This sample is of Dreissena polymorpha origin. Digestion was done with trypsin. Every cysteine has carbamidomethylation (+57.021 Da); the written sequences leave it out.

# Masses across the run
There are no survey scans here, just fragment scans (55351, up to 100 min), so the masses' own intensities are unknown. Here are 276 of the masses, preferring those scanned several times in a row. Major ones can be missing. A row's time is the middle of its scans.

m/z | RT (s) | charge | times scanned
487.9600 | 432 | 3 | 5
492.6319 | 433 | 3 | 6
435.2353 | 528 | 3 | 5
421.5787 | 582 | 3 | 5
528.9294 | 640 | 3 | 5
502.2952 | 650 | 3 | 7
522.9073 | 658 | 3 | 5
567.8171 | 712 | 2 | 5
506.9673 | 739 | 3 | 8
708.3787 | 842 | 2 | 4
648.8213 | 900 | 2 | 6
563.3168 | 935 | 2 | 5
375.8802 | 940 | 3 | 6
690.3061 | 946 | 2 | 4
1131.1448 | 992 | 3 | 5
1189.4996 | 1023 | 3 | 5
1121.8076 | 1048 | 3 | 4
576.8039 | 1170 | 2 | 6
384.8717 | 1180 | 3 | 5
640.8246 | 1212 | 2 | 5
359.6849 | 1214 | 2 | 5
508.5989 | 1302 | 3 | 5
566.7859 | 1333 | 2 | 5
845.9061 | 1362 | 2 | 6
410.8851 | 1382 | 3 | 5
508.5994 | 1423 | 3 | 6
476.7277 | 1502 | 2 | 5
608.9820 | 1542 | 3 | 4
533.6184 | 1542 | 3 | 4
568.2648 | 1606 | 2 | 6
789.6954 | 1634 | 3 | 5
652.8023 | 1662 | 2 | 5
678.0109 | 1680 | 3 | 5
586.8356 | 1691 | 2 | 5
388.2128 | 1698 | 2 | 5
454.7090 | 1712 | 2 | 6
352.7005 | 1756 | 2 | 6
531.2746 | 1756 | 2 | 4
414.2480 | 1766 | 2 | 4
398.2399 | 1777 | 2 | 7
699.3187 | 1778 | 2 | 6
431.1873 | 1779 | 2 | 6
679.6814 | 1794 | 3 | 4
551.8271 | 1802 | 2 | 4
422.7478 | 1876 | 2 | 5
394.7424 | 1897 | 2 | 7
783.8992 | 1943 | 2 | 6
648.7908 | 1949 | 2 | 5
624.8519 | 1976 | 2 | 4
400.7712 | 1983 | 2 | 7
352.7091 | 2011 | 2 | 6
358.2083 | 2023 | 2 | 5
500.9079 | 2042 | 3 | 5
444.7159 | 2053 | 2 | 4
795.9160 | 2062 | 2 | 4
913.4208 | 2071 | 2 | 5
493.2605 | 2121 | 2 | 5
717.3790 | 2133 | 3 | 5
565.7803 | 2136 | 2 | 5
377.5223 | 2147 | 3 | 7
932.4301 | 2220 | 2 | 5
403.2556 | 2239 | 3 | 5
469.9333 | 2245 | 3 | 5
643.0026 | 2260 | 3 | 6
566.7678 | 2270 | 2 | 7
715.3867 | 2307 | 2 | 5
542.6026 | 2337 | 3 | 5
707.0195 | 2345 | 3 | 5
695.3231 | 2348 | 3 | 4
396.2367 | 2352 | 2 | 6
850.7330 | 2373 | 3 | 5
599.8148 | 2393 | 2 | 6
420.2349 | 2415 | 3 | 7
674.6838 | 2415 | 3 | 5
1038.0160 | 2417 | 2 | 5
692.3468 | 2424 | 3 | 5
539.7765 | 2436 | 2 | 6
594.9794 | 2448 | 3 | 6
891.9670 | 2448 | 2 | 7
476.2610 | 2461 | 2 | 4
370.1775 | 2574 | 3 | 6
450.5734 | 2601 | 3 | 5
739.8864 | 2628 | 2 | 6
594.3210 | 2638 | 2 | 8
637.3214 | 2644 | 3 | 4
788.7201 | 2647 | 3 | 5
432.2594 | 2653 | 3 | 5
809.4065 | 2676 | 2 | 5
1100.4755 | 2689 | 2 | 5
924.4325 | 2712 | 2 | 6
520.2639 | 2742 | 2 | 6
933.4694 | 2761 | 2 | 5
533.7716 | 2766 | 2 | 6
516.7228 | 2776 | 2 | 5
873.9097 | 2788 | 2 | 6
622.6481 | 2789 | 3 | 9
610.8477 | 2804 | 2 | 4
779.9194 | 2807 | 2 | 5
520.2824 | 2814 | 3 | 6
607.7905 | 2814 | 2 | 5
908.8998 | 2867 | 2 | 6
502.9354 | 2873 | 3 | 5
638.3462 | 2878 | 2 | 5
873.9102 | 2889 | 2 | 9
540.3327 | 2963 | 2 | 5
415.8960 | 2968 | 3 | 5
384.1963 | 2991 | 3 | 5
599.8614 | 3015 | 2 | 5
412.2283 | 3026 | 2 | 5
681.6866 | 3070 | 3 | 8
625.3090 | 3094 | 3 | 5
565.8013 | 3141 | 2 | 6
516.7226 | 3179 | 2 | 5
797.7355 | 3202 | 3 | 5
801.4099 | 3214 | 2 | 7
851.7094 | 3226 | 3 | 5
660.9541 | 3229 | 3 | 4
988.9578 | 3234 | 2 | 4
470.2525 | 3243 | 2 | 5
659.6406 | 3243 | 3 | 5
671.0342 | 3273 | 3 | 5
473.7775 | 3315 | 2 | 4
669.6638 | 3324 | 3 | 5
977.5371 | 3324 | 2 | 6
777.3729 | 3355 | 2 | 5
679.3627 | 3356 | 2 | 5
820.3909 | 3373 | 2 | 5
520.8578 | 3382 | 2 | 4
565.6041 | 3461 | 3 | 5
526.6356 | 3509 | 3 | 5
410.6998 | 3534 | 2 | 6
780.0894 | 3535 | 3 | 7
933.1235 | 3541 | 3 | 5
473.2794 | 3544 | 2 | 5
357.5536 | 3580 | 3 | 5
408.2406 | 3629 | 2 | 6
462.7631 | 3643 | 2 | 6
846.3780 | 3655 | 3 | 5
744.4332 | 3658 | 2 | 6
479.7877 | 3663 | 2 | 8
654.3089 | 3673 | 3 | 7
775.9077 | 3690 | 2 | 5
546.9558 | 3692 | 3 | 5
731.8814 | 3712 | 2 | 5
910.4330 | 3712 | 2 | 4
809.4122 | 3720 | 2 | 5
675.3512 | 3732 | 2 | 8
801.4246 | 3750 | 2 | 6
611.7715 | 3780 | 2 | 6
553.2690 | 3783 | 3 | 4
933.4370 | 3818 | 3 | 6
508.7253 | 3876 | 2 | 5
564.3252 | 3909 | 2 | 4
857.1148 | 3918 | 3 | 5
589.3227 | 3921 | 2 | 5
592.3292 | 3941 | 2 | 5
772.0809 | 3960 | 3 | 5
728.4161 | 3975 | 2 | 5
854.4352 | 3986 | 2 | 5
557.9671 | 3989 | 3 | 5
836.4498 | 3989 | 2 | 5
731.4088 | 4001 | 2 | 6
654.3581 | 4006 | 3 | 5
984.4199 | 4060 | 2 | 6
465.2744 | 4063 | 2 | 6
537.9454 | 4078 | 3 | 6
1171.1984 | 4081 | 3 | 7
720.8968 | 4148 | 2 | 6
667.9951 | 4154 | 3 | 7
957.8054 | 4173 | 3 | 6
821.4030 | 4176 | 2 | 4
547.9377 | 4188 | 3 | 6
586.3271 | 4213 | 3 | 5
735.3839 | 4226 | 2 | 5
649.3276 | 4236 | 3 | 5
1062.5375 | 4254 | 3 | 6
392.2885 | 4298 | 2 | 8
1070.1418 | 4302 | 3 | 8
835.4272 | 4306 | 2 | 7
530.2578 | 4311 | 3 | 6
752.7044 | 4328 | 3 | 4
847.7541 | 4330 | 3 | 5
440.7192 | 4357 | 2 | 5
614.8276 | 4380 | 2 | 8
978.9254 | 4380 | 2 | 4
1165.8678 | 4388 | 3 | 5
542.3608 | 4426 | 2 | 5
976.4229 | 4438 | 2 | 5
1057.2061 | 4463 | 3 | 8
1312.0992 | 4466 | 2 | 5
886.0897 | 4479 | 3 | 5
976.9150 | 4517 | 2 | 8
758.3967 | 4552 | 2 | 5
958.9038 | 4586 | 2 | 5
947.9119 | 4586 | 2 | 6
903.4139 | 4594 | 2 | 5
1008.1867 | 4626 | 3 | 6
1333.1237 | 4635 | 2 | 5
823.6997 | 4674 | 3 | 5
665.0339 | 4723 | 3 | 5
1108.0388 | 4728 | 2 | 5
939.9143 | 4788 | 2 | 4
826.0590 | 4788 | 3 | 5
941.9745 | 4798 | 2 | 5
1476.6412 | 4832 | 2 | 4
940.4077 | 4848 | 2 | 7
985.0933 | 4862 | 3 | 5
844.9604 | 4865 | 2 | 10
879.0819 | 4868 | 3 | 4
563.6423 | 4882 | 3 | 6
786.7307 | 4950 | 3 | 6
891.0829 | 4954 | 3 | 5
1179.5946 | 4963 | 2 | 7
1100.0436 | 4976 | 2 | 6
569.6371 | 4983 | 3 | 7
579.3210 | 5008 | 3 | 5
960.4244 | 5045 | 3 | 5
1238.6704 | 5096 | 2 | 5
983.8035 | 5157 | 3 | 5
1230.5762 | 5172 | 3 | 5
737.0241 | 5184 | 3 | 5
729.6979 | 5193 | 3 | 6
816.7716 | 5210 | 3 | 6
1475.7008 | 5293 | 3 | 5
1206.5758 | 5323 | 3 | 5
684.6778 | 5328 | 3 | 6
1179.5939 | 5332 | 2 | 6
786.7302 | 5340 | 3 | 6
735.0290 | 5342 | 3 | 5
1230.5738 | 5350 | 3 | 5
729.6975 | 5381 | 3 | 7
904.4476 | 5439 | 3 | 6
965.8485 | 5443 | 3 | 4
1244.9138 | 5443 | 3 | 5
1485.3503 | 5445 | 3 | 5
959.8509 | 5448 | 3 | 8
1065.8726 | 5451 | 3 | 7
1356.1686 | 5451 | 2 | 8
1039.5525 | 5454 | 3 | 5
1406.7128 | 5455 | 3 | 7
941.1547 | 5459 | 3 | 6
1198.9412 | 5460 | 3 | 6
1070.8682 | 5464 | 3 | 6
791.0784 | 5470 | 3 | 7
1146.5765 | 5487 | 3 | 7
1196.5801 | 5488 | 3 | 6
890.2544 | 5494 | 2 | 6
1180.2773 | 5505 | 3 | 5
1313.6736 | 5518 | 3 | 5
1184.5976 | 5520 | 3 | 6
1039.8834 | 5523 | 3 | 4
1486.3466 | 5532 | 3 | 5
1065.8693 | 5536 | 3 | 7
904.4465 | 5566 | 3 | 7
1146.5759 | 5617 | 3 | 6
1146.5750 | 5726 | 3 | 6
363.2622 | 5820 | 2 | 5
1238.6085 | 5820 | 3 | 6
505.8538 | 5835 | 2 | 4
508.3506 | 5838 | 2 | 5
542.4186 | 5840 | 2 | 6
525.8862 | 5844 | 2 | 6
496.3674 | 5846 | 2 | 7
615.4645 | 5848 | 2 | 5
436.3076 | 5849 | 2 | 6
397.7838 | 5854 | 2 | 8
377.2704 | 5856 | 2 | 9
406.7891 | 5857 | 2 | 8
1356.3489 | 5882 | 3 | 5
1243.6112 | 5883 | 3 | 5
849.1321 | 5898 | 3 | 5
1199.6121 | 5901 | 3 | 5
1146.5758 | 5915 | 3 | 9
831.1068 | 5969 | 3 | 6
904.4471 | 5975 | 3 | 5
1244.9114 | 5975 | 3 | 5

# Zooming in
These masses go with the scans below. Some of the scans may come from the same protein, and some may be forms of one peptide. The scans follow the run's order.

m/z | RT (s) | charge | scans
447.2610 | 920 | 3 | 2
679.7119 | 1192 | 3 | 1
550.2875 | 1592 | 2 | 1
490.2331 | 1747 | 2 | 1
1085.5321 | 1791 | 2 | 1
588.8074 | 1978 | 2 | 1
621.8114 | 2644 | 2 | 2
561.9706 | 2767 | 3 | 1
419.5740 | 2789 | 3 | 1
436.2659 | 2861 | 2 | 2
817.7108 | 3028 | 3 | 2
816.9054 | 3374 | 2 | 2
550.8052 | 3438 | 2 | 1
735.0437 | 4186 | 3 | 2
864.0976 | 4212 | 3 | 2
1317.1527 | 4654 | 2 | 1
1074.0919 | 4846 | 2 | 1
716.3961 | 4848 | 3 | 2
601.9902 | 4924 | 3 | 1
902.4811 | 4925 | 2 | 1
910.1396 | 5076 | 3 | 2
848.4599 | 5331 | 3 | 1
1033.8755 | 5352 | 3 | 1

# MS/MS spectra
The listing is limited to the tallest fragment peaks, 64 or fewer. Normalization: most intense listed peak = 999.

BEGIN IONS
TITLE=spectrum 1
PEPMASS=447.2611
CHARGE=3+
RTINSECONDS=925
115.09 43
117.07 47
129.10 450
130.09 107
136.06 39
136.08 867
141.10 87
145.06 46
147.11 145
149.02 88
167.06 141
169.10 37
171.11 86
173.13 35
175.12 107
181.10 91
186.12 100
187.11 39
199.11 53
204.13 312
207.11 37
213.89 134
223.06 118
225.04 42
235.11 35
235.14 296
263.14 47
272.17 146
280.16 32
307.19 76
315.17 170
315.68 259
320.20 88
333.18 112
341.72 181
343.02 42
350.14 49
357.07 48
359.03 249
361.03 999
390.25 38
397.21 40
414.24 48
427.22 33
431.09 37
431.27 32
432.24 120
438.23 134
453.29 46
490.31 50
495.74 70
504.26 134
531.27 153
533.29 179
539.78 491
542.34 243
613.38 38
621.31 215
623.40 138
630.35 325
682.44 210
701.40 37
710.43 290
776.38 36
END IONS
Peaks accounted for: y1 +K (147.11) | y2 +G (204.13) | y3 +E (333.18) | y4 +V (432.24) | y5 +T (533.29) | y6 +P (630.35) | y6 2+ (315.68) | b2 +SG (145.06) | b4 +IR (414.24) | b5 +K (542.34) | b6 2+ +P (320.20) | b7 +A (710.43) | y1-H2O (129.10) | y1-NH3 (130.09) | y2-H2O (186.12) | y2-NH3 (187.11) | y3-H2O (315.17) | a2 (117.07) | a7 (682.44) | int PTVE (427.22) | int RKPA (453.29)
Sequence: SGIRKPAPTVEGK
Confidence: near certain, 99%
Lower-ranked matches: none

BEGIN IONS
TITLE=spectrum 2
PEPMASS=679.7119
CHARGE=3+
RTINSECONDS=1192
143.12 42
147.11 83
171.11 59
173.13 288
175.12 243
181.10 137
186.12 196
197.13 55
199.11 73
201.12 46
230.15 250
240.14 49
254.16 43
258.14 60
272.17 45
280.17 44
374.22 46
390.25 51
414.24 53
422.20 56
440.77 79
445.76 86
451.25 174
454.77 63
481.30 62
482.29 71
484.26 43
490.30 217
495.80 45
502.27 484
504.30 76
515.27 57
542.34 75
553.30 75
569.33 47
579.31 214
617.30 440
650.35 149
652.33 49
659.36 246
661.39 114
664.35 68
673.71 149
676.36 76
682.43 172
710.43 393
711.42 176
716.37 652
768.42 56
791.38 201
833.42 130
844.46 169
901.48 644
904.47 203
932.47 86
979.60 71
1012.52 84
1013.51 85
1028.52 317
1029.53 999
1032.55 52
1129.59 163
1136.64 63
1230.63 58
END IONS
Relative to scan 1, this peptide measures about 697.35 Da heavier. The peaks in common include scan 1's b4, b5 and b7. Shifted by that mass, divided by the ion's charge: that scan's y1 to 844.46 (y7 here), y2 to 901.48 (y8 here), y4 to 1129.59 (y10 here), y5 to 1230.63 (y11 here), y6 2+ to 664.35 (y12 2+ here).
Peaks accounted for: y1 +R (175.12) | y3 +AQ (374.22) | y4 +Q (502.27) | y5 +D (617.30) | y6 +V (716.37) | y7 +K (844.46) | y8 +G (901.48) | y8 2+ (451.25) | y10 +VE (1129.59) | y11 +T (1230.63) | y12 2+ +P (664.35) | b3 +SGI (258.14) | b4 +R (414.24) | b5 +K (542.34) | b7 +PA (710.43) | b9 2+ +PT (454.77) | b10 2+ +V (504.30) | b11 +E (1136.64) | b13 2+ +GK (661.39) | b15 2+ +VD (768.42) | y9-H2O (1012.52) | y9-NH3 (1013.51) | b3-H2O (240.14) | b9-H2O 2+ (445.76) | a3 (230.15) | a7 (682.43) | prec-H2O 3+ (673.71) | int GI-CO (143.12) | int GI (171.11) | int TV-CO (173.13) | int PT-H2O (181.10) | int GK (186.12) | int PT (199.11) | int TV (201.12)
Sequence: SGIRKPAPTVEGKVDQAQR
Confidence: near certain, 99%
Lower-ranked matches: none

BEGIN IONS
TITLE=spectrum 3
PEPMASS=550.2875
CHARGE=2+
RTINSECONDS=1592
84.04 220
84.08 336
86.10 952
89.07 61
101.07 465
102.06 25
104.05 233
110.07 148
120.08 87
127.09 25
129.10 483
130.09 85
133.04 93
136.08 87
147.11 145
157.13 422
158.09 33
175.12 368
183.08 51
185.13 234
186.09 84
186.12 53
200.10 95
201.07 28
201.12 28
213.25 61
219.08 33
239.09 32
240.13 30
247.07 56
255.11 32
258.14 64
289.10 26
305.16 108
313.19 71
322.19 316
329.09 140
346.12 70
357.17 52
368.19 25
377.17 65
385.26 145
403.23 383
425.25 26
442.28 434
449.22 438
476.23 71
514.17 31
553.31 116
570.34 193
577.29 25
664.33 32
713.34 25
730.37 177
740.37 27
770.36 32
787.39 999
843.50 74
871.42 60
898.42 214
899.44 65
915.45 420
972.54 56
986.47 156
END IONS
Peaks accounted for: y1 +R (175.12) | y4 +GPL (442.28) | y5 +Q (570.34) | y6 +C (730.37) | y7 +G (787.39) | y8 +Q (915.45) | y9 +A (986.47) | b2 +LA (185.13) | b3 +Q (313.19) | y1-NH3 (158.09) | y4-NH3 (425.25) | y5-NH3 (553.31) | y6-NH3 (713.34) | y6-NH3 2+ (357.17) | y7-NH3 (770.36) | y8-NH3 (898.42) | a2 (157.13) | int QG (186.09) | int AQ (200.10) | int CQ (289.10) | int QGC (346.12) | Q-NH3 immonium (84.04) | L/I immonium (86.10) | Q immonium (101.07) | C(cam) immonium (133.04)
Sequence: LAQGCQGPLR
Confidence: near certain, 99%
Lower-ranked matches: none

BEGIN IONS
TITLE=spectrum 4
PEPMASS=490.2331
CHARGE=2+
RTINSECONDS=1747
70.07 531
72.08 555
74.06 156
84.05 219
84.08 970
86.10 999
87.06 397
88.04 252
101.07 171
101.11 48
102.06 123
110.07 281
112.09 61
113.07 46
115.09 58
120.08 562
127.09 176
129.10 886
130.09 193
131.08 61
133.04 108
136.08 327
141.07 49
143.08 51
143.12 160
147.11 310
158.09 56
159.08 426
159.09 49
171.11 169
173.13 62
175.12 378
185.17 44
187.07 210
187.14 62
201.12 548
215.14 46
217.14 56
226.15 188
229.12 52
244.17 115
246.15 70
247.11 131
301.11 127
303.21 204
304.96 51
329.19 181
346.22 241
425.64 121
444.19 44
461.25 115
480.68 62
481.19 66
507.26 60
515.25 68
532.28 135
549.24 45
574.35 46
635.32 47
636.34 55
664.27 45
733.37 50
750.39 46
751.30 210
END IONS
Peaks accounted for: y1 +R (175.12) | y2 +K(+43.01) (346.22) | y3 +D (461.25) | y4 +A (532.28) | b2 +DA (187.07) | b3 +N (301.11) | y1-NH3 (158.09) | y2-NH3 (329.19) | y4-NH3 (515.25) | a1 (88.04) | a2 (159.08) | N immonium (87.06) | R-NH3 immonium (112.09) | F immonium (120.08)
Sequence: DANFADK(+43.01)R
Confidence: very likely, 90%
Lower-ranked matches: none

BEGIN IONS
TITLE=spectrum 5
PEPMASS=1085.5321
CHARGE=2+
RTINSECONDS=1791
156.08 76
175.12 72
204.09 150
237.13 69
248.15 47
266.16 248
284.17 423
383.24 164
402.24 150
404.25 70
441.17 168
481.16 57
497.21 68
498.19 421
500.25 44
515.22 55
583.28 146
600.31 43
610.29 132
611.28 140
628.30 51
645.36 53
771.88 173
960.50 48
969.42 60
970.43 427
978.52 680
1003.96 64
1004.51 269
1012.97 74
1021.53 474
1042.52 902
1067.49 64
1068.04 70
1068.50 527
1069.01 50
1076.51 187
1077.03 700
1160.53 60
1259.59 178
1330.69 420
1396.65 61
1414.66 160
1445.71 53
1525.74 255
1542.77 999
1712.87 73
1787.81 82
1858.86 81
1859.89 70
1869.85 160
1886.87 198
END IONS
Peaks accounted for: y2 +HK (284.17) | y3 +V (383.24) | y5 +YV (645.36) | y11 (1330.69) | y12 +D (1445.71) | y13 +P (1542.77) | y13 2+ (771.88) | y15 +GI (1712.87) | y18 2+ +SNQ (1021.53) | b5 (515.22) | b6 +I (628.30) | b16 (1787.81) | b17 +V (1886.87) | y2-H2O (266.16) | y13-NH3 (1525.74) | y18-NH3 2+ (1012.97) | b4-NH3 (441.17) | b5-H2O (497.21) | b5-NH3 (498.19) | b6-H2O (610.29) | b6-NH3 (611.28) | b17-NH3 (1869.85) | b18-NH3 2+ (1003.96) | a6 (600.31) | prec-H2O 2+ (1076.51) | prec-NH3 2+ (1077.03) | int VH (237.13)
Sequence: QSNQGIPDAQTNRDYVVHK
Confidence: near certain, 99%
Lower-ranked matches: none

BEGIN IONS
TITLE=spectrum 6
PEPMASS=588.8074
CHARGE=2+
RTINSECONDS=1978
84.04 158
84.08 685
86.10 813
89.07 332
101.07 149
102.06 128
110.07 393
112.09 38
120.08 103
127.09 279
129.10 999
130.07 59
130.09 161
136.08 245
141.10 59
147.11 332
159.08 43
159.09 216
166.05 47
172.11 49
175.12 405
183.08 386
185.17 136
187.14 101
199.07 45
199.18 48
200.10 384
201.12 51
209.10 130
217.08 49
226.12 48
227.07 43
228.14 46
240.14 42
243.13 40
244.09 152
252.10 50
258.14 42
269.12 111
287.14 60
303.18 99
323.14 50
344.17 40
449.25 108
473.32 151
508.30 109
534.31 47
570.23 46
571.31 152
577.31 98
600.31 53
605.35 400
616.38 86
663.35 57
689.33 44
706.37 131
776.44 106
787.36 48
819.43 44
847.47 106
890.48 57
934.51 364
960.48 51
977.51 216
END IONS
Peaks accounted for: y1 +K (147.11) | y3 +K(+43.01)M (449.25) | y4 +Q (577.31) | y7 +ALE (890.48) | y8 +S (977.51) | b2 +AQ (200.10) | b3 +S (287.14) | y1-H2O (129.10) | y1-NH3 (130.09) | y5-NH3 (689.33) | y8-NH3 (960.48) | b2-NH3 (183.08) | b3-H2O (269.12) | a2 (172.11) | E-H2O immonium (84.04) | K-NH3 immonium (84.08) | L/I immonium (86.10) | Q immonium (101.07) | E immonium (102.06)
Sequence: AQSALEQK(+43.01)MK
Confidence: very likely, 90%
Lower-ranked matches: none

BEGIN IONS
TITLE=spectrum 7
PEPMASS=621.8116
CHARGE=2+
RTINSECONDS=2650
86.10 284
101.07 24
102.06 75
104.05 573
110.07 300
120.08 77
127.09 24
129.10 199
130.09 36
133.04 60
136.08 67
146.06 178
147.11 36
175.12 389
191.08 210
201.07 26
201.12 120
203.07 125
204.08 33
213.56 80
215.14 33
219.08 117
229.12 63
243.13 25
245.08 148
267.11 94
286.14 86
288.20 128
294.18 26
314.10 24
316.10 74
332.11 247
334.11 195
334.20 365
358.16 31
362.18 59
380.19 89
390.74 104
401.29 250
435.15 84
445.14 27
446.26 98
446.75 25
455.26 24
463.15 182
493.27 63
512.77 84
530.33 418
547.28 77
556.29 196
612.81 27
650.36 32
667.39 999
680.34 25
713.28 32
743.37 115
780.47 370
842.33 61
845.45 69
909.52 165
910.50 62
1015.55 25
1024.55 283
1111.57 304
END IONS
Peaks accounted for: y1 +R (175.12) | y2 +I (288.20) | y3 +I (401.29) | y4 +E (530.33) | y5 +H (667.39) | y5 2+ (334.20) | y6 +I (780.47) | y6 2+ (390.74) | y7 +E (909.52) | y7 2+ (455.26) | y8 +D (1024.55) | y8 2+ (512.77) | y9 +S (1111.57) | y9 2+ (556.29) | b2 +MS (219.08) | b3 +D (334.11) | b4 +E (463.15) | b6 +IH (713.28) | b7 +E (842.33) | y5-NH3 (650.36) | y7-H2O 2+ (446.26) | y7-NH3 2+ (446.75) | y9-H2O 2+ (547.28) | b2-H2O (201.07) | b3-H2O (316.10) | b4-H2O (445.14) | a2 (191.08) | a4 (435.15) | prec-H2O 2+ (612.81) | int SD (203.07) | int EI-CO (215.14) | int EI (243.13) | int DE (245.08) | int HE (267.11) | int SDE-H2O (314.10) | int SDE (332.11) | int DEI (358.16) | int EIH-H2O (362.18) | int EIH (380.19) | int IHEI (493.27) | L/I immonium (86.10) | E immonium (102.06) | M immonium (104.05) | H immonium (110.07)
Sequence: MSDEIHEIIR
Confidence: near certain, 99%
Lower-ranked matches: none

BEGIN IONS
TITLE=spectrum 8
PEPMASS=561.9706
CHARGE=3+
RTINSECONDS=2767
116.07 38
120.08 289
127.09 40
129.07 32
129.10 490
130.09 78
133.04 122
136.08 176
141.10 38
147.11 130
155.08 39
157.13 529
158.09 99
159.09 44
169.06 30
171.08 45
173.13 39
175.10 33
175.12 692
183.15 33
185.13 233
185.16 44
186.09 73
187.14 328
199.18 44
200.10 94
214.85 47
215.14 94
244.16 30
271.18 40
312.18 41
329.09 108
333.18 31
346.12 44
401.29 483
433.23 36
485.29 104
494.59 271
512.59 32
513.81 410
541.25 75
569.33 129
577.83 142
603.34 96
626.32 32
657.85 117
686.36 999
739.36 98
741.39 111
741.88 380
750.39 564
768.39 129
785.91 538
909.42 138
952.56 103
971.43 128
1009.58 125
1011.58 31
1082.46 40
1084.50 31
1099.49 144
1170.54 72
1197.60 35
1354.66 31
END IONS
Peaks accounted for: y1 +R (175.12) | y3 +LL (401.29) | y5 +SD (603.34) | y8 2+ +PLR (485.29) | y9 2+ +G (513.81) | y10 2+ +Q (577.83) | y11 2+ +C (657.85) | y12 2+ +G (686.36) | y13 2+ +Q (750.39) | y14 2+ +A (785.91) | b2 +LA (185.13) | y1-NH3 (158.09) | y2-NH3 (271.18) | y8-NH3 (952.56) | y9-NH3 (1009.58) | y10-NH3 2+ (569.33) | y13-H2O 2+ (741.39) | y13-NH3 2+ (741.88) | a2 (157.13) | int GP-CO (127.09) | int GP (155.08) | int QG (186.09) | int AQ (200.10) | int QGC (346.12) | C(cam) immonium (133.04)
Sequence: LAQGCQGPLRSDLLR
Confidence: near certain, 99%
Lower-ranked matches: none

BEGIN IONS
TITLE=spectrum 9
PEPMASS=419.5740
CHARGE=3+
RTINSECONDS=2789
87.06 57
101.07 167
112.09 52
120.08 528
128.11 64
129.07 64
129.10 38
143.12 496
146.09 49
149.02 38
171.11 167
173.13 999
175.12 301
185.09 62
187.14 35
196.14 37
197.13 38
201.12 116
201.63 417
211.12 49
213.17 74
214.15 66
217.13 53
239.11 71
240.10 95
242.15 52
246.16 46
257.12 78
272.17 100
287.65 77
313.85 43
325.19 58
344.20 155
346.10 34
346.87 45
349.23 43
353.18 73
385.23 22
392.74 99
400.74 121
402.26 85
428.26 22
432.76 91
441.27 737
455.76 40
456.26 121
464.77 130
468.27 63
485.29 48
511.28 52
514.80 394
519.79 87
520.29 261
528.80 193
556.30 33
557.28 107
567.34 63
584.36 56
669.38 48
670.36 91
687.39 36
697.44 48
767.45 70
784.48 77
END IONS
Peaks accounted for: y1 +R (175.12) | y3 +AR (402.26) | y3 2+ (201.63) | y5 2+ +GD (287.65) | y6 +L (687.39) | y6 2+ (344.20) | y7 2+ +I (400.74) | y8 2+ +Q (464.77) | y9 2+ +Q (528.80) | b2 +SL (201.12) | y3-NH3 (385.23) | y5-H2O (556.30) | y5-NH3 (557.28) | y6-H2O (669.38) | y6-NH3 (670.36) | y8-H2O 2+ (455.76) | y8-NH3 2+ (456.26) | y9-H2O 2+ (519.79) | y9-NH3 2+ (520.29) | a2 (173.13) | int LG-CO (143.12) | int LG (171.11) | int LQ-CO (214.15) | int LQ (242.15) | int QQ (257.12) | Q immonium (101.07) | R-NH3 immonium (112.09)
Sequence: SLQQILGDARR
Confidence: near certain, 99%
Lower-ranked matches: none

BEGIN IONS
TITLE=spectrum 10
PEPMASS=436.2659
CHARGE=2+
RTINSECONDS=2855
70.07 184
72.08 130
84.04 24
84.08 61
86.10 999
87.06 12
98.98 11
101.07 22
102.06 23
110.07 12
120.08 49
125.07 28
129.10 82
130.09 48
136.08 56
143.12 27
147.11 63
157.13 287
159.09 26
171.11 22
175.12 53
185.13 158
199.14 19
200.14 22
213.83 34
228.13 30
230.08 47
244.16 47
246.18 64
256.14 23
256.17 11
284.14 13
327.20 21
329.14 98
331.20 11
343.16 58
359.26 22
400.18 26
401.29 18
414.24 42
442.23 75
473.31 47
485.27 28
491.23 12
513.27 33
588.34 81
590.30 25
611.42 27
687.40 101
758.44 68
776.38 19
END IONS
Peaks accounted for: y1 +K (147.11) | y2 +V (246.18) | y3 +L (359.26) | y4 +N (473.31) | y5 +D (588.34) | y6 +V (687.40) | y7 +A (758.44) | b2 +LA (185.13) | b5 +VDN (513.27) | y1-H2O (129.10) | y1-NH3 (130.09) | a2 (157.13) | a5 (485.27) | int AV-CO (143.12) | int AV (171.11) | int NL-CO (200.14) | int NL (228.13) | int DN (230.08) | int NLV (327.20) | int VDN (329.14) | int DNL (343.16) | int AVDN (400.18) | int VDNL (442.23) | V immonium (72.08) | K-NH3 immonium (84.08) | L/I immonium (86.10) | N immonium (87.06)
Sequence: LAVDNLVK
Confidence: near certain, 99%
Lower-ranked matches: none

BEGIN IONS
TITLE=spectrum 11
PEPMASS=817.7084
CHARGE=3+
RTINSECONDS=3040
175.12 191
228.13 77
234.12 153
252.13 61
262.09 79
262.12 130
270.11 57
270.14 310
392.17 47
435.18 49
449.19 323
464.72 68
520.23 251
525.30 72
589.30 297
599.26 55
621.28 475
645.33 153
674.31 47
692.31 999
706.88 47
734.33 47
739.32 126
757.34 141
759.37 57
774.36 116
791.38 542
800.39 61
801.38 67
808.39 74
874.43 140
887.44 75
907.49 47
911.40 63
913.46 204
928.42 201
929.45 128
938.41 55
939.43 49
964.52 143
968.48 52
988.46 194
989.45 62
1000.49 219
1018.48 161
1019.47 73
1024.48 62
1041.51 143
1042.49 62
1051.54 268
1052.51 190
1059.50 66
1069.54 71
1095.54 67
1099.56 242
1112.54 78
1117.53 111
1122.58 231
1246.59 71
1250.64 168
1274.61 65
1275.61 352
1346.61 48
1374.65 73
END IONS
Peaks accounted for: y1 +R (175.12) | y3 +GC (392.17) | y4 +G (449.19) | y5 +A (520.23) | y6 +T (621.28) | y7 +A (692.31) | y8 +V (791.38) | y9 +M(+15.99) (938.41) | b2 +NF (262.12) | b5 +EAH (599.26) | b8 +SAK(+43.01) (928.42) | b8 2+ (464.72) | b9 +L (1041.51) | b10 +A (1112.54) | y7-H2O (674.31) | y8-NH3 (774.36) | y10-CH4SO (988.46) | y11-CH4SO (1059.50) | y14-CH4SO (1346.61) | b7-H2O (739.32) | b8-NH3 (911.40) | b9-NH3 (1024.48) | a2 (234.12) | int NM(+15.99) (262.09)
Sequence: NFEAHSAK(+43.01)LADTANM(+15.99)VATAGGCR
Confidence: very likely, 90%
Lower-ranked matches: none

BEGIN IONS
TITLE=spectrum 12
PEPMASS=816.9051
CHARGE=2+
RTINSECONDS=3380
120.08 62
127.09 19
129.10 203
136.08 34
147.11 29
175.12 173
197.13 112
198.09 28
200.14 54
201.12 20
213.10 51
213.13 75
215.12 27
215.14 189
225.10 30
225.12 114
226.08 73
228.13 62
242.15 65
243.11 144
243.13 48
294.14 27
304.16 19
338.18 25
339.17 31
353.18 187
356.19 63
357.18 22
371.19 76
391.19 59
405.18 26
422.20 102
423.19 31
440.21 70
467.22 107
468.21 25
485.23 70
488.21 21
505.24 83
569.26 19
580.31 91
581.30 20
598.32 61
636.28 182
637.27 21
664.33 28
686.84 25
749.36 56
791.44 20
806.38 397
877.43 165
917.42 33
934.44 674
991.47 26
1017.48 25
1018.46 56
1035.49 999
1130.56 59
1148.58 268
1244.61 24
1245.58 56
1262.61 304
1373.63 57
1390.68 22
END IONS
Peaks accounted for: y1 +R (175.12) | y2 +E (304.16) | y3 +S (391.19) | y4 +N (505.24) | y5 +M (636.28) | y6 +I (749.36) | y7 +G (806.38) | y8 +A (877.43) | y9 +G (934.44) | y10 +T (1035.49) | y11 +L (1148.58) | y12 +N (1262.61) | y13 +Q (1390.68) | b2 +EL (243.13) | b3 +Q (371.19) | b4 +N (485.23) | b5 +L (598.32) | y4-NH3 (488.21) | y9-NH3 (917.42) | y10-H2O (1017.48) | y10-NH3 (1018.46) | y11-H2O (1130.56) | y12-H2O (1244.61) | y12-NH3 (1245.58) | y13-NH3 (1373.63) | y13-H2O 2+ (686.84) | b2-H2O (225.12) | b3-H2O (353.18) | b4-H2O (467.22) | b4-NH3 (468.21) | b5-H2O (580.31) | b5-NH3 (581.30) | a2 (215.14) | int NL-CO (200.14) | int NL (228.13) | int LQ (242.15) | int QN (243.11) | int LQN (356.19)
Sequence: ELQNLTGAGIMNSER
Confidence: near certain, 99%
Lower-ranked matches: none

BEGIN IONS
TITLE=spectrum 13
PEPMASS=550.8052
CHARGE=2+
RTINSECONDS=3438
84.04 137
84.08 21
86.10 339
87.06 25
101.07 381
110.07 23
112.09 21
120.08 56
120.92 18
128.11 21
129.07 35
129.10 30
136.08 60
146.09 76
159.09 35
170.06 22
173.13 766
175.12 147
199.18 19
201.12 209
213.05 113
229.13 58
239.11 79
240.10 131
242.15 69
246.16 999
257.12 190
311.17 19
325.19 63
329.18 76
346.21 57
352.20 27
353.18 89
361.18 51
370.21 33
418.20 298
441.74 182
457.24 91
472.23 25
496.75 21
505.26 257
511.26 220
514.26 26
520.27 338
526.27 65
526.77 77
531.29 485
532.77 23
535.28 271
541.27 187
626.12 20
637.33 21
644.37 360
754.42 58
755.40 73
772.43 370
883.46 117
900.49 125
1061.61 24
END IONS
Relative to scan 9, this peptide measures about 156.10 Da lighter. The peaks in common include that scan's b2 and y1. Moved by the same mass: scan 9's y3 to 246.16 (y2 here), y6 to 531.29 (y5 here).
Peaks accounted for: y1 +R (175.12) | y2 +A (246.16) | y3 +D (361.18) | y4 +G (418.20) | y5 +L (531.29) | y6 +I (644.37) | y7 +Q (772.43) | y8 +Q (900.49) | b2 +SL (201.12) | b3 +Q (329.18) | b4 +Q (457.24) | y2-NH3 (229.13) | y5-NH3 (514.26) | y7-H2O (754.42) | y7-NH3 (755.40) | y8-NH3 (883.46) | y8-H2O 2+ (441.74) | b3-H2O (311.17) | a2 (173.13) | int LQ (242.15) | int QQ (257.12) | int LQQ (370.21) | Q-NH3 immonium (84.04) | L/I immonium (86.10) | Q immonium (101.07) | R-NH3 immonium (112.09)
Sequence: SLQQILGDAR
Confidence: near certain, 99%
Lower-ranked matches: none

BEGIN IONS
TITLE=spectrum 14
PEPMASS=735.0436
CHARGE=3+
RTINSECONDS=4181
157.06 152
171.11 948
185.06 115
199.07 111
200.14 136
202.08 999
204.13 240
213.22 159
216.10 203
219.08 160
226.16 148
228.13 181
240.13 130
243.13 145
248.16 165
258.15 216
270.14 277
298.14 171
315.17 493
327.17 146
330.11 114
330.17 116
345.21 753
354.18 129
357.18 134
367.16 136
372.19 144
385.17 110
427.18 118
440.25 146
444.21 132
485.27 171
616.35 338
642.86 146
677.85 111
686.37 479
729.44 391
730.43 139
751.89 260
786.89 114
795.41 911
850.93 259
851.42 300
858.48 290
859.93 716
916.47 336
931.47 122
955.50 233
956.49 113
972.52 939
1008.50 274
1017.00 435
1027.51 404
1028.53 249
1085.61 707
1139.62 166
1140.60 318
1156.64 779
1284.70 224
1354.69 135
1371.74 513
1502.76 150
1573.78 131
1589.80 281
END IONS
Peaks accounted for: y2 +GK (204.13) | y5 +RQQ (616.35) | y6 +L (729.44) | y7 +E (858.48) | y8 +N (972.52) | y9 +L (1085.61) | y10 +A (1156.64) | y11 +Q (1284.70) | y11 2+ (642.86) | y12 +S (1371.74) | y12 2+ (686.37) | y13 +M (1502.76) | y13 2+ (751.89) | y14 +S (1589.80) | y14 2+ (795.41) | y15 2+ +E (859.93) | y16 2+ +L (916.47) | y18 2+ +SN (1017.00) | b2 +AV (171.11) | b3 +S (258.15) | b4 +N (372.19) | b5 +L (485.27) | y3-NH3 (315.17) | y8-NH3 (955.50) | y10-NH3 (1139.62) | y12-NH3 2+ (677.85) | y14-NH3 2+ (786.89) | y15-H2O 2+ (850.93) | y15-NH3 2+ (851.42) | y18-NH3 2+ (1008.50) | b3-H2O (240.13) | b4-H2O (354.18) | int NL-CO (200.14) | int SN (202.08) | int SQ (216.10) | int SM (219.08) | int NL (228.13) | int LE (243.13) | int LES (330.17) | int NLE (357.18) | int SNLE (444.21)
Sequence: AVSNLESMSQALNELRQQGK
Confidence: near certain, 99%
Lower-ranked matches: none

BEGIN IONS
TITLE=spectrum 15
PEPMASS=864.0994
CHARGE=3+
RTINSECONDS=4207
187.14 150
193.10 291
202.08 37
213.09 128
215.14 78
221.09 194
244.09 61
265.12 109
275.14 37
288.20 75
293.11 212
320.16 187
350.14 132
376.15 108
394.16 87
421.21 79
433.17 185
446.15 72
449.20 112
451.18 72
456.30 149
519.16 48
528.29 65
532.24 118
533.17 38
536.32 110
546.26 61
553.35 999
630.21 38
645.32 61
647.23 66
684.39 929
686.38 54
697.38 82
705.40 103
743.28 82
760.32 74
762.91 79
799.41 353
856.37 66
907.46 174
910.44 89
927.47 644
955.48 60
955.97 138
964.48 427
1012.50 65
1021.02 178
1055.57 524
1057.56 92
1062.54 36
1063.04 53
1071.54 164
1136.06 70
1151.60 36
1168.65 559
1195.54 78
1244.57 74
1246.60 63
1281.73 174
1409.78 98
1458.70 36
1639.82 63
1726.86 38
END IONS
Peaks accounted for: y2 +LR (288.20) | y4 +PA (456.30) | y5 +P (553.35) | y6 +M (684.39) | y7 +D (799.41) | y8 +Q (927.47) | y9 +K (1055.57) | y9 2+ (528.29) | y10 +L (1168.65) | y11 +I (1281.73) | y12 +Q (1409.78) | y12 2+ (705.40) | y13 2+ +D (762.91) | y14 +D (1639.82) | y15 +S (1726.86) | y16 2+ +S (907.46) | y17 2+ +N (964.48) | y18 2+ +I (1021.02) | y19 2+ +T (1071.54) | y20 2+ +E (1136.06) | b3 +VGY (320.16) | b4 +E (449.20) | y5-NH3 (536.32) | y8-NH3 (910.44) | y17-H2O 2+ (955.48) | y17-NH3 2+ (955.97) | y18-NH3 2+ (1012.50) | y19-H2O 2+ (1062.54) | y19-NH3 2+ (1063.04) | b5-H2O (532.24) | b6-H2O (645.32) | a4 (421.21) | int TI-CO (187.14) | int GY-CO (193.10) | int NS (202.08) | int TI (215.14) | int GY (221.09) | int DQ (244.09) | int YE-CO (265.12) | int YE (293.11) | int GYE (350.14) | int YET-H2O (376.15) | int YET (394.16) | int SDDQ (446.15) | int GYET (451.18)
Sequence: VGYETINSSDDQILKQDMPPALR
Confidence: near certain, 99%
Lower-ranked matches: none

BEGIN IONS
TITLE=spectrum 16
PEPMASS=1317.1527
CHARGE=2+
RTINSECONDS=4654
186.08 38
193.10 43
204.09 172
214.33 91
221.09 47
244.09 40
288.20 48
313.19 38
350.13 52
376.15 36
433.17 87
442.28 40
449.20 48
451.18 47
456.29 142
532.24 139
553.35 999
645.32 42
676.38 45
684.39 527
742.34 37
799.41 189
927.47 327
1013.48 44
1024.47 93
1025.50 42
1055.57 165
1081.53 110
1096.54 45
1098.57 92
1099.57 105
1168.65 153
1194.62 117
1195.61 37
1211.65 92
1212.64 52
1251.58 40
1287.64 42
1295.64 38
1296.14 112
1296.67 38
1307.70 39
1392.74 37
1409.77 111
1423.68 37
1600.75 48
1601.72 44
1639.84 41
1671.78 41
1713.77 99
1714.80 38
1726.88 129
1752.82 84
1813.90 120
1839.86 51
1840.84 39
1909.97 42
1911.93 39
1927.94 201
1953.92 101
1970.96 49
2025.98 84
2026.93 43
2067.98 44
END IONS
Peaks accounted for: -
Sequence: no peptide assigned

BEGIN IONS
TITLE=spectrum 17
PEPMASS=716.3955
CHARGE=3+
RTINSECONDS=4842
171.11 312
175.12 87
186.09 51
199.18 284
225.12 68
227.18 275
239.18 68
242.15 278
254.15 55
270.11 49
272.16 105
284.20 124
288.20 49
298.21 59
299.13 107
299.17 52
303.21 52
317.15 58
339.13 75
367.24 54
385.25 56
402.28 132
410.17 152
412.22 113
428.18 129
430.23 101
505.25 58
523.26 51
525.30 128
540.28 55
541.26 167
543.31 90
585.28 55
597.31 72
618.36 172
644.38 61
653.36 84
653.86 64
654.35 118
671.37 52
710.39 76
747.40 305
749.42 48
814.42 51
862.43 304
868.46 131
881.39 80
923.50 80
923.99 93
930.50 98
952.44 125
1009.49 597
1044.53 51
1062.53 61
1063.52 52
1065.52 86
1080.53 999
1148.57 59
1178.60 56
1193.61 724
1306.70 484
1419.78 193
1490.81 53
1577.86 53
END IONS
Peaks accounted for: y2 +RK (303.21) | y3 +V (402.28) | y5 +SE (618.36) | y6 +E (747.40) | y7 +D (862.43) | y8 +F (1009.49) | y8 2+ (505.25) | y9 +A (1080.53) | y10 +L (1193.61) | y10 2+ (597.31) | y11 +L (1306.70) | y11 2+ (653.86) | y12 +L (1419.78) | y12 2+ (710.39) | y13 +A (1490.81) | y14 +S (1577.86) | y16 2+ +GT (868.46) | b2 +GI (171.11) | b3 +L (284.20) | y3-NH3 (385.25) | y9-H2O (1062.53) | y17-NH3 2+ (923.99) | int QG (186.09) | int IL-CO (199.18) | int IL (227.18) | int LQ (242.15) | int SAL-H2O (254.15) | int SAL (272.16) | int ALL (298.21) | int LQG (299.17) | int GTSA (317.15)
Sequence: GILQGTSALLLAFDESEVRK
Confidence: near certain, 99%
Lower-ranked matches: none

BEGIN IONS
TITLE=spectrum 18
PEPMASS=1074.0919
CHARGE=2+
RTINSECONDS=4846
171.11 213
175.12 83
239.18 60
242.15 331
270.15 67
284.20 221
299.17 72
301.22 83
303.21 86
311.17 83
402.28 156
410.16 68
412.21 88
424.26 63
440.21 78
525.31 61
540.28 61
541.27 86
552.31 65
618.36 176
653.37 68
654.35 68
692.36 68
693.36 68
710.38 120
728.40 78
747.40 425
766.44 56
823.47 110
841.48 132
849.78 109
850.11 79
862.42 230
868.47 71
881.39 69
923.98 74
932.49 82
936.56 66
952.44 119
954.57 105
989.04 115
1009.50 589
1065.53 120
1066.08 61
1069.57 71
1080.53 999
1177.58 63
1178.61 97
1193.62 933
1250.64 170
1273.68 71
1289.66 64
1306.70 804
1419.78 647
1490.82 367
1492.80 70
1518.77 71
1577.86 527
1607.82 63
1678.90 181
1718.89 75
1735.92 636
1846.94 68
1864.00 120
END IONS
Same neutral mass as scan 17, at another charge and at about the same time. Recurring here: that scan's y9, y10, y11, y12, y12 2+, y13, y14 and y16 2+.
Peaks accounted for: y2 +RK (303.21) | y3 +V (402.28) | y5 +SE (618.36) | y6 +E (747.40) | y7 +D (862.42) | y8 +F (1009.50) | y9 +A (1080.53) | y10 +L (1193.62) | y11 +L (1306.70) | y12 +L (1419.78) | y12 2+ (710.38) | y13 +A (1490.82) | y14 +S (1577.86) | y15 +T (1678.90) | y16 +G (1735.92) | y16 2+ (868.47) | y17 +Q (1864.00) | y17 2+ (932.49) | y18 2+ +L (989.04) | b2 +GI (171.11) | b3 +L (284.20) | b8 (728.40) | b9 +L (841.48) | b10 +L (954.57) | y11-NH3 (1289.66) | y16-NH3 (1718.89) | y17-NH3 (1846.94) | y17-NH3 2+ (923.98) | b6-H2O (552.31) | b9-H2O (823.47) | b10-H2O (936.56) | int LQ (242.15) | int LQG (299.17)
Sequence: GILQGTSALLLAFDESEVRK
Confidence: near certain, 99%
Lower-ranked matches: none

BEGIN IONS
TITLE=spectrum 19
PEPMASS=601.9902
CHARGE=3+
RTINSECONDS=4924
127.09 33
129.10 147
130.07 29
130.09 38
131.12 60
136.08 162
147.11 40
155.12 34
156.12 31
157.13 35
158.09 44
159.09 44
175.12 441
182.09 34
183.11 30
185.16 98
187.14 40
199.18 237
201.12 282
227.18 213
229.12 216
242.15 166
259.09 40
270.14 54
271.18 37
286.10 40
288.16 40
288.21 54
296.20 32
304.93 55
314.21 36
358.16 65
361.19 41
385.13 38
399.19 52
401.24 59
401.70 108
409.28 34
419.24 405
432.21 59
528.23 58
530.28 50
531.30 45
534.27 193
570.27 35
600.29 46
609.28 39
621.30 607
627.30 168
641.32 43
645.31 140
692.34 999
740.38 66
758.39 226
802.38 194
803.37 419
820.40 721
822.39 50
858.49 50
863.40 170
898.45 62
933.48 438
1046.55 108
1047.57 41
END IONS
Peaks accounted for: y1 +R (175.12) | y2 +L (288.21) | y3 +M (419.24) | y4 +D (534.27) | y5 +S (621.30) | y6 +A (692.34) | y7 +Q (820.40) | y8 +L (933.48) | y9 +L (1046.55) | b2 +VE (229.12) | b3 +E (358.16) | b6 +SSI (645.31) | b7 +L (758.39) | y1-NH3 (158.09) | y2-NH3 (271.18) | y7-H2O (802.38) | y7-NH3 (803.37) | y7-H2O 2+ (401.70) | b6-H2O (627.30) | b7-H2O (740.38) | a2 (201.12) | int IL-CO (199.18) | int IL (227.18) | int LQ (242.15) | int EE (259.09) | int SSI-H2O (270.14) | int SSI (288.16) | int SIL-H2O (296.20) | int SIL (314.21) | int SSIL (401.24)
Sequence: VEESSILLLQASDMLR
Confidence: near certain, 99%
Lower-ranked matches: none

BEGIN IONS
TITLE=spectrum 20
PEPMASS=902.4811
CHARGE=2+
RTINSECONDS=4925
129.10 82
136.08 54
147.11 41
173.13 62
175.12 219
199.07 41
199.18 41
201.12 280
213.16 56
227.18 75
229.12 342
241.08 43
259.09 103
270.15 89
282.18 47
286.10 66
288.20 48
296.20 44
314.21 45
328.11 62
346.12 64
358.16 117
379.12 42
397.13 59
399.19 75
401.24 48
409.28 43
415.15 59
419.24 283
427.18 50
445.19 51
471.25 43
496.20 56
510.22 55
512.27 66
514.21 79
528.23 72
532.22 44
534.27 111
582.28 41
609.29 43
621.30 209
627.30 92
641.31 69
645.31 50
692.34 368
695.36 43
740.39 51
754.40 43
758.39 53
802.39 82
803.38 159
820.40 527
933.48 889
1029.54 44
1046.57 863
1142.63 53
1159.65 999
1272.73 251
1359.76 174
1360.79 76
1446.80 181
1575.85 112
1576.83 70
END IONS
Same neutral mass as scan 19, in a different charge state and at about the same time. Recurring here: scan 19's y2, y3, y4, y5, y6, y7, y8 and y9.
Peaks accounted for: y1 +R (175.12) | y2 +L (288.20) | y3 +M (419.24) | y4 +D (534.27) | y5 +S (621.30) | y6 +A (692.34) | y7 +Q (820.40) | y8 +L (933.48) | y9 +L (1046.57) | y10 +L (1159.65) | y11 +I (1272.73) | y12 +S (1359.76) | y13 +S (1446.80) | y14 +E (1575.85) | b2 +VE (229.12) | b3 +E (358.16) | b4 +S (445.19) | b5 +S (532.22) | b6 +I (645.31) | b7 +L (758.39) | y7-H2O (802.39) | y7-NH3 (803.38) | y9-NH3 (1029.54) | y10-NH3 (1142.63) | b4-H2O (427.18) | b5-H2O (514.21) | b6-H2O (627.30) | b7-H2O (740.39) | a2 (201.12) | int IL-CO (199.18) | int IL (227.18) | int EE-H2O (241.08) | int EE (259.09) | int SIL-H2O (296.20) | int SIL (314.21) | int EES-H2O (328.11) | int EES (346.12) | int SSIL (401.24)
Sequence: VEESSILLLQASDMLR
Confidence: near certain, 99%
Lower-ranked matches: none

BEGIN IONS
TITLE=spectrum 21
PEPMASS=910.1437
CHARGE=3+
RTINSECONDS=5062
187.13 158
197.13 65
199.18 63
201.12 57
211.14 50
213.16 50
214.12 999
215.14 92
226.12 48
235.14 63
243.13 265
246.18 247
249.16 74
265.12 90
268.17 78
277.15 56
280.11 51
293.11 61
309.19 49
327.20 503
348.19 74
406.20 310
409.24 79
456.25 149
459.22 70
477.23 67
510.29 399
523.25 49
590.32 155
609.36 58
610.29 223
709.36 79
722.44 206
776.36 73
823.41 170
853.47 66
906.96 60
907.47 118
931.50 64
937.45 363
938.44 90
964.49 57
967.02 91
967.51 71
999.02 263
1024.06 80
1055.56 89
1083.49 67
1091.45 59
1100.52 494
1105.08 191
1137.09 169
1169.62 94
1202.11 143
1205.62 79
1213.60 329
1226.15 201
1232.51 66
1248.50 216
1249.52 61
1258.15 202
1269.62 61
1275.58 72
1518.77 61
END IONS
Peaks accounted for: y2 +VK (246.18) | y3 +Y (409.24) | y4 +T (510.29) | y5 +V (609.36) | y6 +L (722.44) | y15 2+ (906.96) | y17 2+ +AI (999.02) | y18 2+ +L (1055.56) | y19 2+ +Y (1137.09) | y21 2+ +LE (1258.15) | b2 +NV (214.12) | b3 +L (327.20) | b4 +E (456.25) | y21-CH4SO 2+ (1226.15) | b3-H2O (309.19) | int YLA (348.19) | int LEY (406.20) | int EYLA (477.23) | y15 2+ 13C (907.47)
Sequence: NVLEYLAITEVVDRM(+15.99)EDLVTYVK
Confidence: near certain, 99%
Lower-ranked matches: none

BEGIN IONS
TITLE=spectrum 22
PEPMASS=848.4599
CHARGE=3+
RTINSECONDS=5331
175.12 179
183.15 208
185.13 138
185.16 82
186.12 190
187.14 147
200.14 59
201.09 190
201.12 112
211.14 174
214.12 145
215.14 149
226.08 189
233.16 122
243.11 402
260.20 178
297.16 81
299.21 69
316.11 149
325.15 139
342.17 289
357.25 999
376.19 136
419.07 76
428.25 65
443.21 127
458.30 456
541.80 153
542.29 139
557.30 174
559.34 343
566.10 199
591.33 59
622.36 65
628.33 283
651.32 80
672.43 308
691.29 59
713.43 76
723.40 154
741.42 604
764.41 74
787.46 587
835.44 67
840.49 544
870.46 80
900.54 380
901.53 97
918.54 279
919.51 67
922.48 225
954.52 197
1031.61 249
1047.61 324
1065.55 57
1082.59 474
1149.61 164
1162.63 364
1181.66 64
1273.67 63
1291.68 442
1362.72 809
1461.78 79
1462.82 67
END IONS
Peaks accounted for: y2 +LK (260.20) | y3 +P (357.25) | y4 +T (458.30) | y5 +T (559.34) | y6 +I (672.43) | y7 +D (787.46) | y8 +I (900.54) | y9 +F (1047.61) | y10 +D (1162.63) | y11 +E (1291.68) | y12 +A (1362.72) | y13 +V (1461.78) | b2 +GK (186.12) | b3 +I (299.21) | b4 +E (428.25) | b5 +E (557.30) | b6 +A (628.33) | b7 +L (741.42) | b8 +V (840.49) | b9 +N (954.52) | b10 +Q (1082.59) | b10 2+ (541.80) | b11 +V (1181.66) | b11 2+ (591.33) | y11-H2O (1273.67) | b7-H2O (723.40) | b10-NH3 (1065.55) | a7 (713.43) | int PL-CO (183.15) | int AL (185.13) | int IT-CO (187.14) | int EA (201.09) | int PL (211.14) | int VN (214.12) | int IT (215.14) | int NQ (243.11) | int AED (316.11) | int DFI (376.19) | int IEEA (443.21)
Sequence: GKIEEALVNQVAEDFIDITTPLK
Confidence: near certain, 99%
Lower-ranked matches: none

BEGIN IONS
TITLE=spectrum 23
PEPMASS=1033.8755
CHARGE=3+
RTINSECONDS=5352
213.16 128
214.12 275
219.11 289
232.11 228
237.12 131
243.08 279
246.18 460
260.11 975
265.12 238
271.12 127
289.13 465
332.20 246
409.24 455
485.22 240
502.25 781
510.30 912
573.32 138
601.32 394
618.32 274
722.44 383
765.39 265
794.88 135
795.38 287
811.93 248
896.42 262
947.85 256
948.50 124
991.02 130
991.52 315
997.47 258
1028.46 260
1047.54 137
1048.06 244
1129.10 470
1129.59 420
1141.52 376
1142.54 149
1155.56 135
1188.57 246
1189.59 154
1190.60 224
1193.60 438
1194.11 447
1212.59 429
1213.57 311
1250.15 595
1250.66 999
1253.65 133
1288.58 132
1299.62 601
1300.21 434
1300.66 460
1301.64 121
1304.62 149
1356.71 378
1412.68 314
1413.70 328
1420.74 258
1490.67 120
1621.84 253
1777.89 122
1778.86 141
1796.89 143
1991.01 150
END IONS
Against scan 21, this peptide measures about 371.20 Da heavier. Shared peaks include that scan's y2, y3, y4 and y6.
Peaks accounted for: y2 +VK (246.18) | y3 +Y (409.24) | y4 +T (510.30) | y6 +LV (722.44) | y10 (1253.65) | y15 (1796.89) | y17 2+ +AI (991.02) | y19 2+ +YL (1129.10) | y20 2+ +E (1193.60) | y21 2+ +L (1250.15) | y23 2+ +NV (1356.71) | y24 2+ +K (1420.74) | b2 +VC (260.11) | b4 +KN (502.25) | b5 +V (601.32) | b20 2+ (1189.59) | y8-H2O (948.50) | y10-H2O 2+ (618.32) | y15-H2O (1778.86) | b4-NH3 (485.22) | a2 (232.11) | a5 (573.32) | int VL (213.16) | int NV (214.12) | int TY-CO (237.12) | int TY (265.12) | int CK (289.13) | y21 2+ 13C (1250.66)
Sequence: VCKNVLEYLAITEVVDRMEDLVTYVK
Confidence: near certain, 99%
Lower-ranked matches: none

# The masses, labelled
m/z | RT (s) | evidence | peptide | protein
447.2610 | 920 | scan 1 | SGIRKPAPTVEGK | Vinculin (A0A9D4N7T8)
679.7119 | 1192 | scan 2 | SGIRKPAPTVEGKVDQAQR | Vinculin (A0A9D4N7T8)
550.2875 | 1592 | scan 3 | LAQGCQGPLR | Vinculin (A0A9D4N7T8)
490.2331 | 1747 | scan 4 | DANFADK(+43.01)R | Vinculin (A0A9D4N7T8)
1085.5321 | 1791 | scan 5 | QSNQGIPDAQTNRDYVVHK | Vinculin (A0A9D4N7T8)
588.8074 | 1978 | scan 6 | AQSALEQK(+43.01)MK | Vinculin (A0A9D4N7T8)
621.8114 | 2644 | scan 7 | MSDEIHEIIR | Vinculin (A0A9D4N7T8)
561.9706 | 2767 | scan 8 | LAQGCQGPLRSDLLR | Vinculin (A0A9D4N7T8)
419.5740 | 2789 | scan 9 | SLQQILGDARR | Vinculin (A0A9D4N7T8)
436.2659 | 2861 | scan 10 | LAVDNLVK | Vinculin (A0A9D4N7T8)
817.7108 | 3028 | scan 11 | NFEAHSAK(+43.01)LADTANM(+15.99)VATAGGCR | Vinculin (A0A9D4N7T8)
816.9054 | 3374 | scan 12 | ELQNLTGAGIMNSER | Vinculin (A0A9D4N7T8)
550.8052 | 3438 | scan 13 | SLQQILGDAR | Vinculin (A0A9D4N7T8)
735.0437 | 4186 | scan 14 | AVSNLESMSQALNELRQQGK | Vinculin (A0A9D4N7T8)
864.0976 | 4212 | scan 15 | VGYETINSSDDQILKQDMPPALR | Vinculin (A0A9D4N7T8)
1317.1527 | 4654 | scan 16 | no label | -
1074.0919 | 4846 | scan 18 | GILQGTSALLLAFDESEVRK | Vinculin (A0A9D4N7T8)
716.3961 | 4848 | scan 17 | GILQGTSALLLAFDESEVRK | Vinculin (A0A9D4N7T8)
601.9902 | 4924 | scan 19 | VEESSILLLQASDMLR | Vinculin (A0A9D4N7T8)
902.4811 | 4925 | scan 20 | VEESSILLLQASDMLR | Vinculin (A0A9D4N7T8)
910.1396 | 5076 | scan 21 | NVLEYLAITEVVDRM(+15.99)EDLVTYVK | Vinculin (A0A9D4N7T8)
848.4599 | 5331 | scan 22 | GKIEEALVNQVAEDFIDITTPLK | Vinculin (A0A9D4N7T8)
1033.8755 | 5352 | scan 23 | VCKNVLEYLAITEVVDRMEDLVTYVK | Vinculin (A0A9D4N7T8)

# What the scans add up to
- Scans 1, 2, 3, 4, 5, 6, 7, 8, 9, 10, 11, 12, 13, 14, 15, 17, 18, 19, 20, 21, 22 and 23: 20 peptides of Vinculin (DPMN_012852, A0A9D4N7T8). These scans cover residues 29-59, 61-76, 94-113, 117-142, 197-225, 248-257, 277-287, 304-323, 342-375, 402-416, 458-480, 496-503 and 505-527 of its 1009 residues.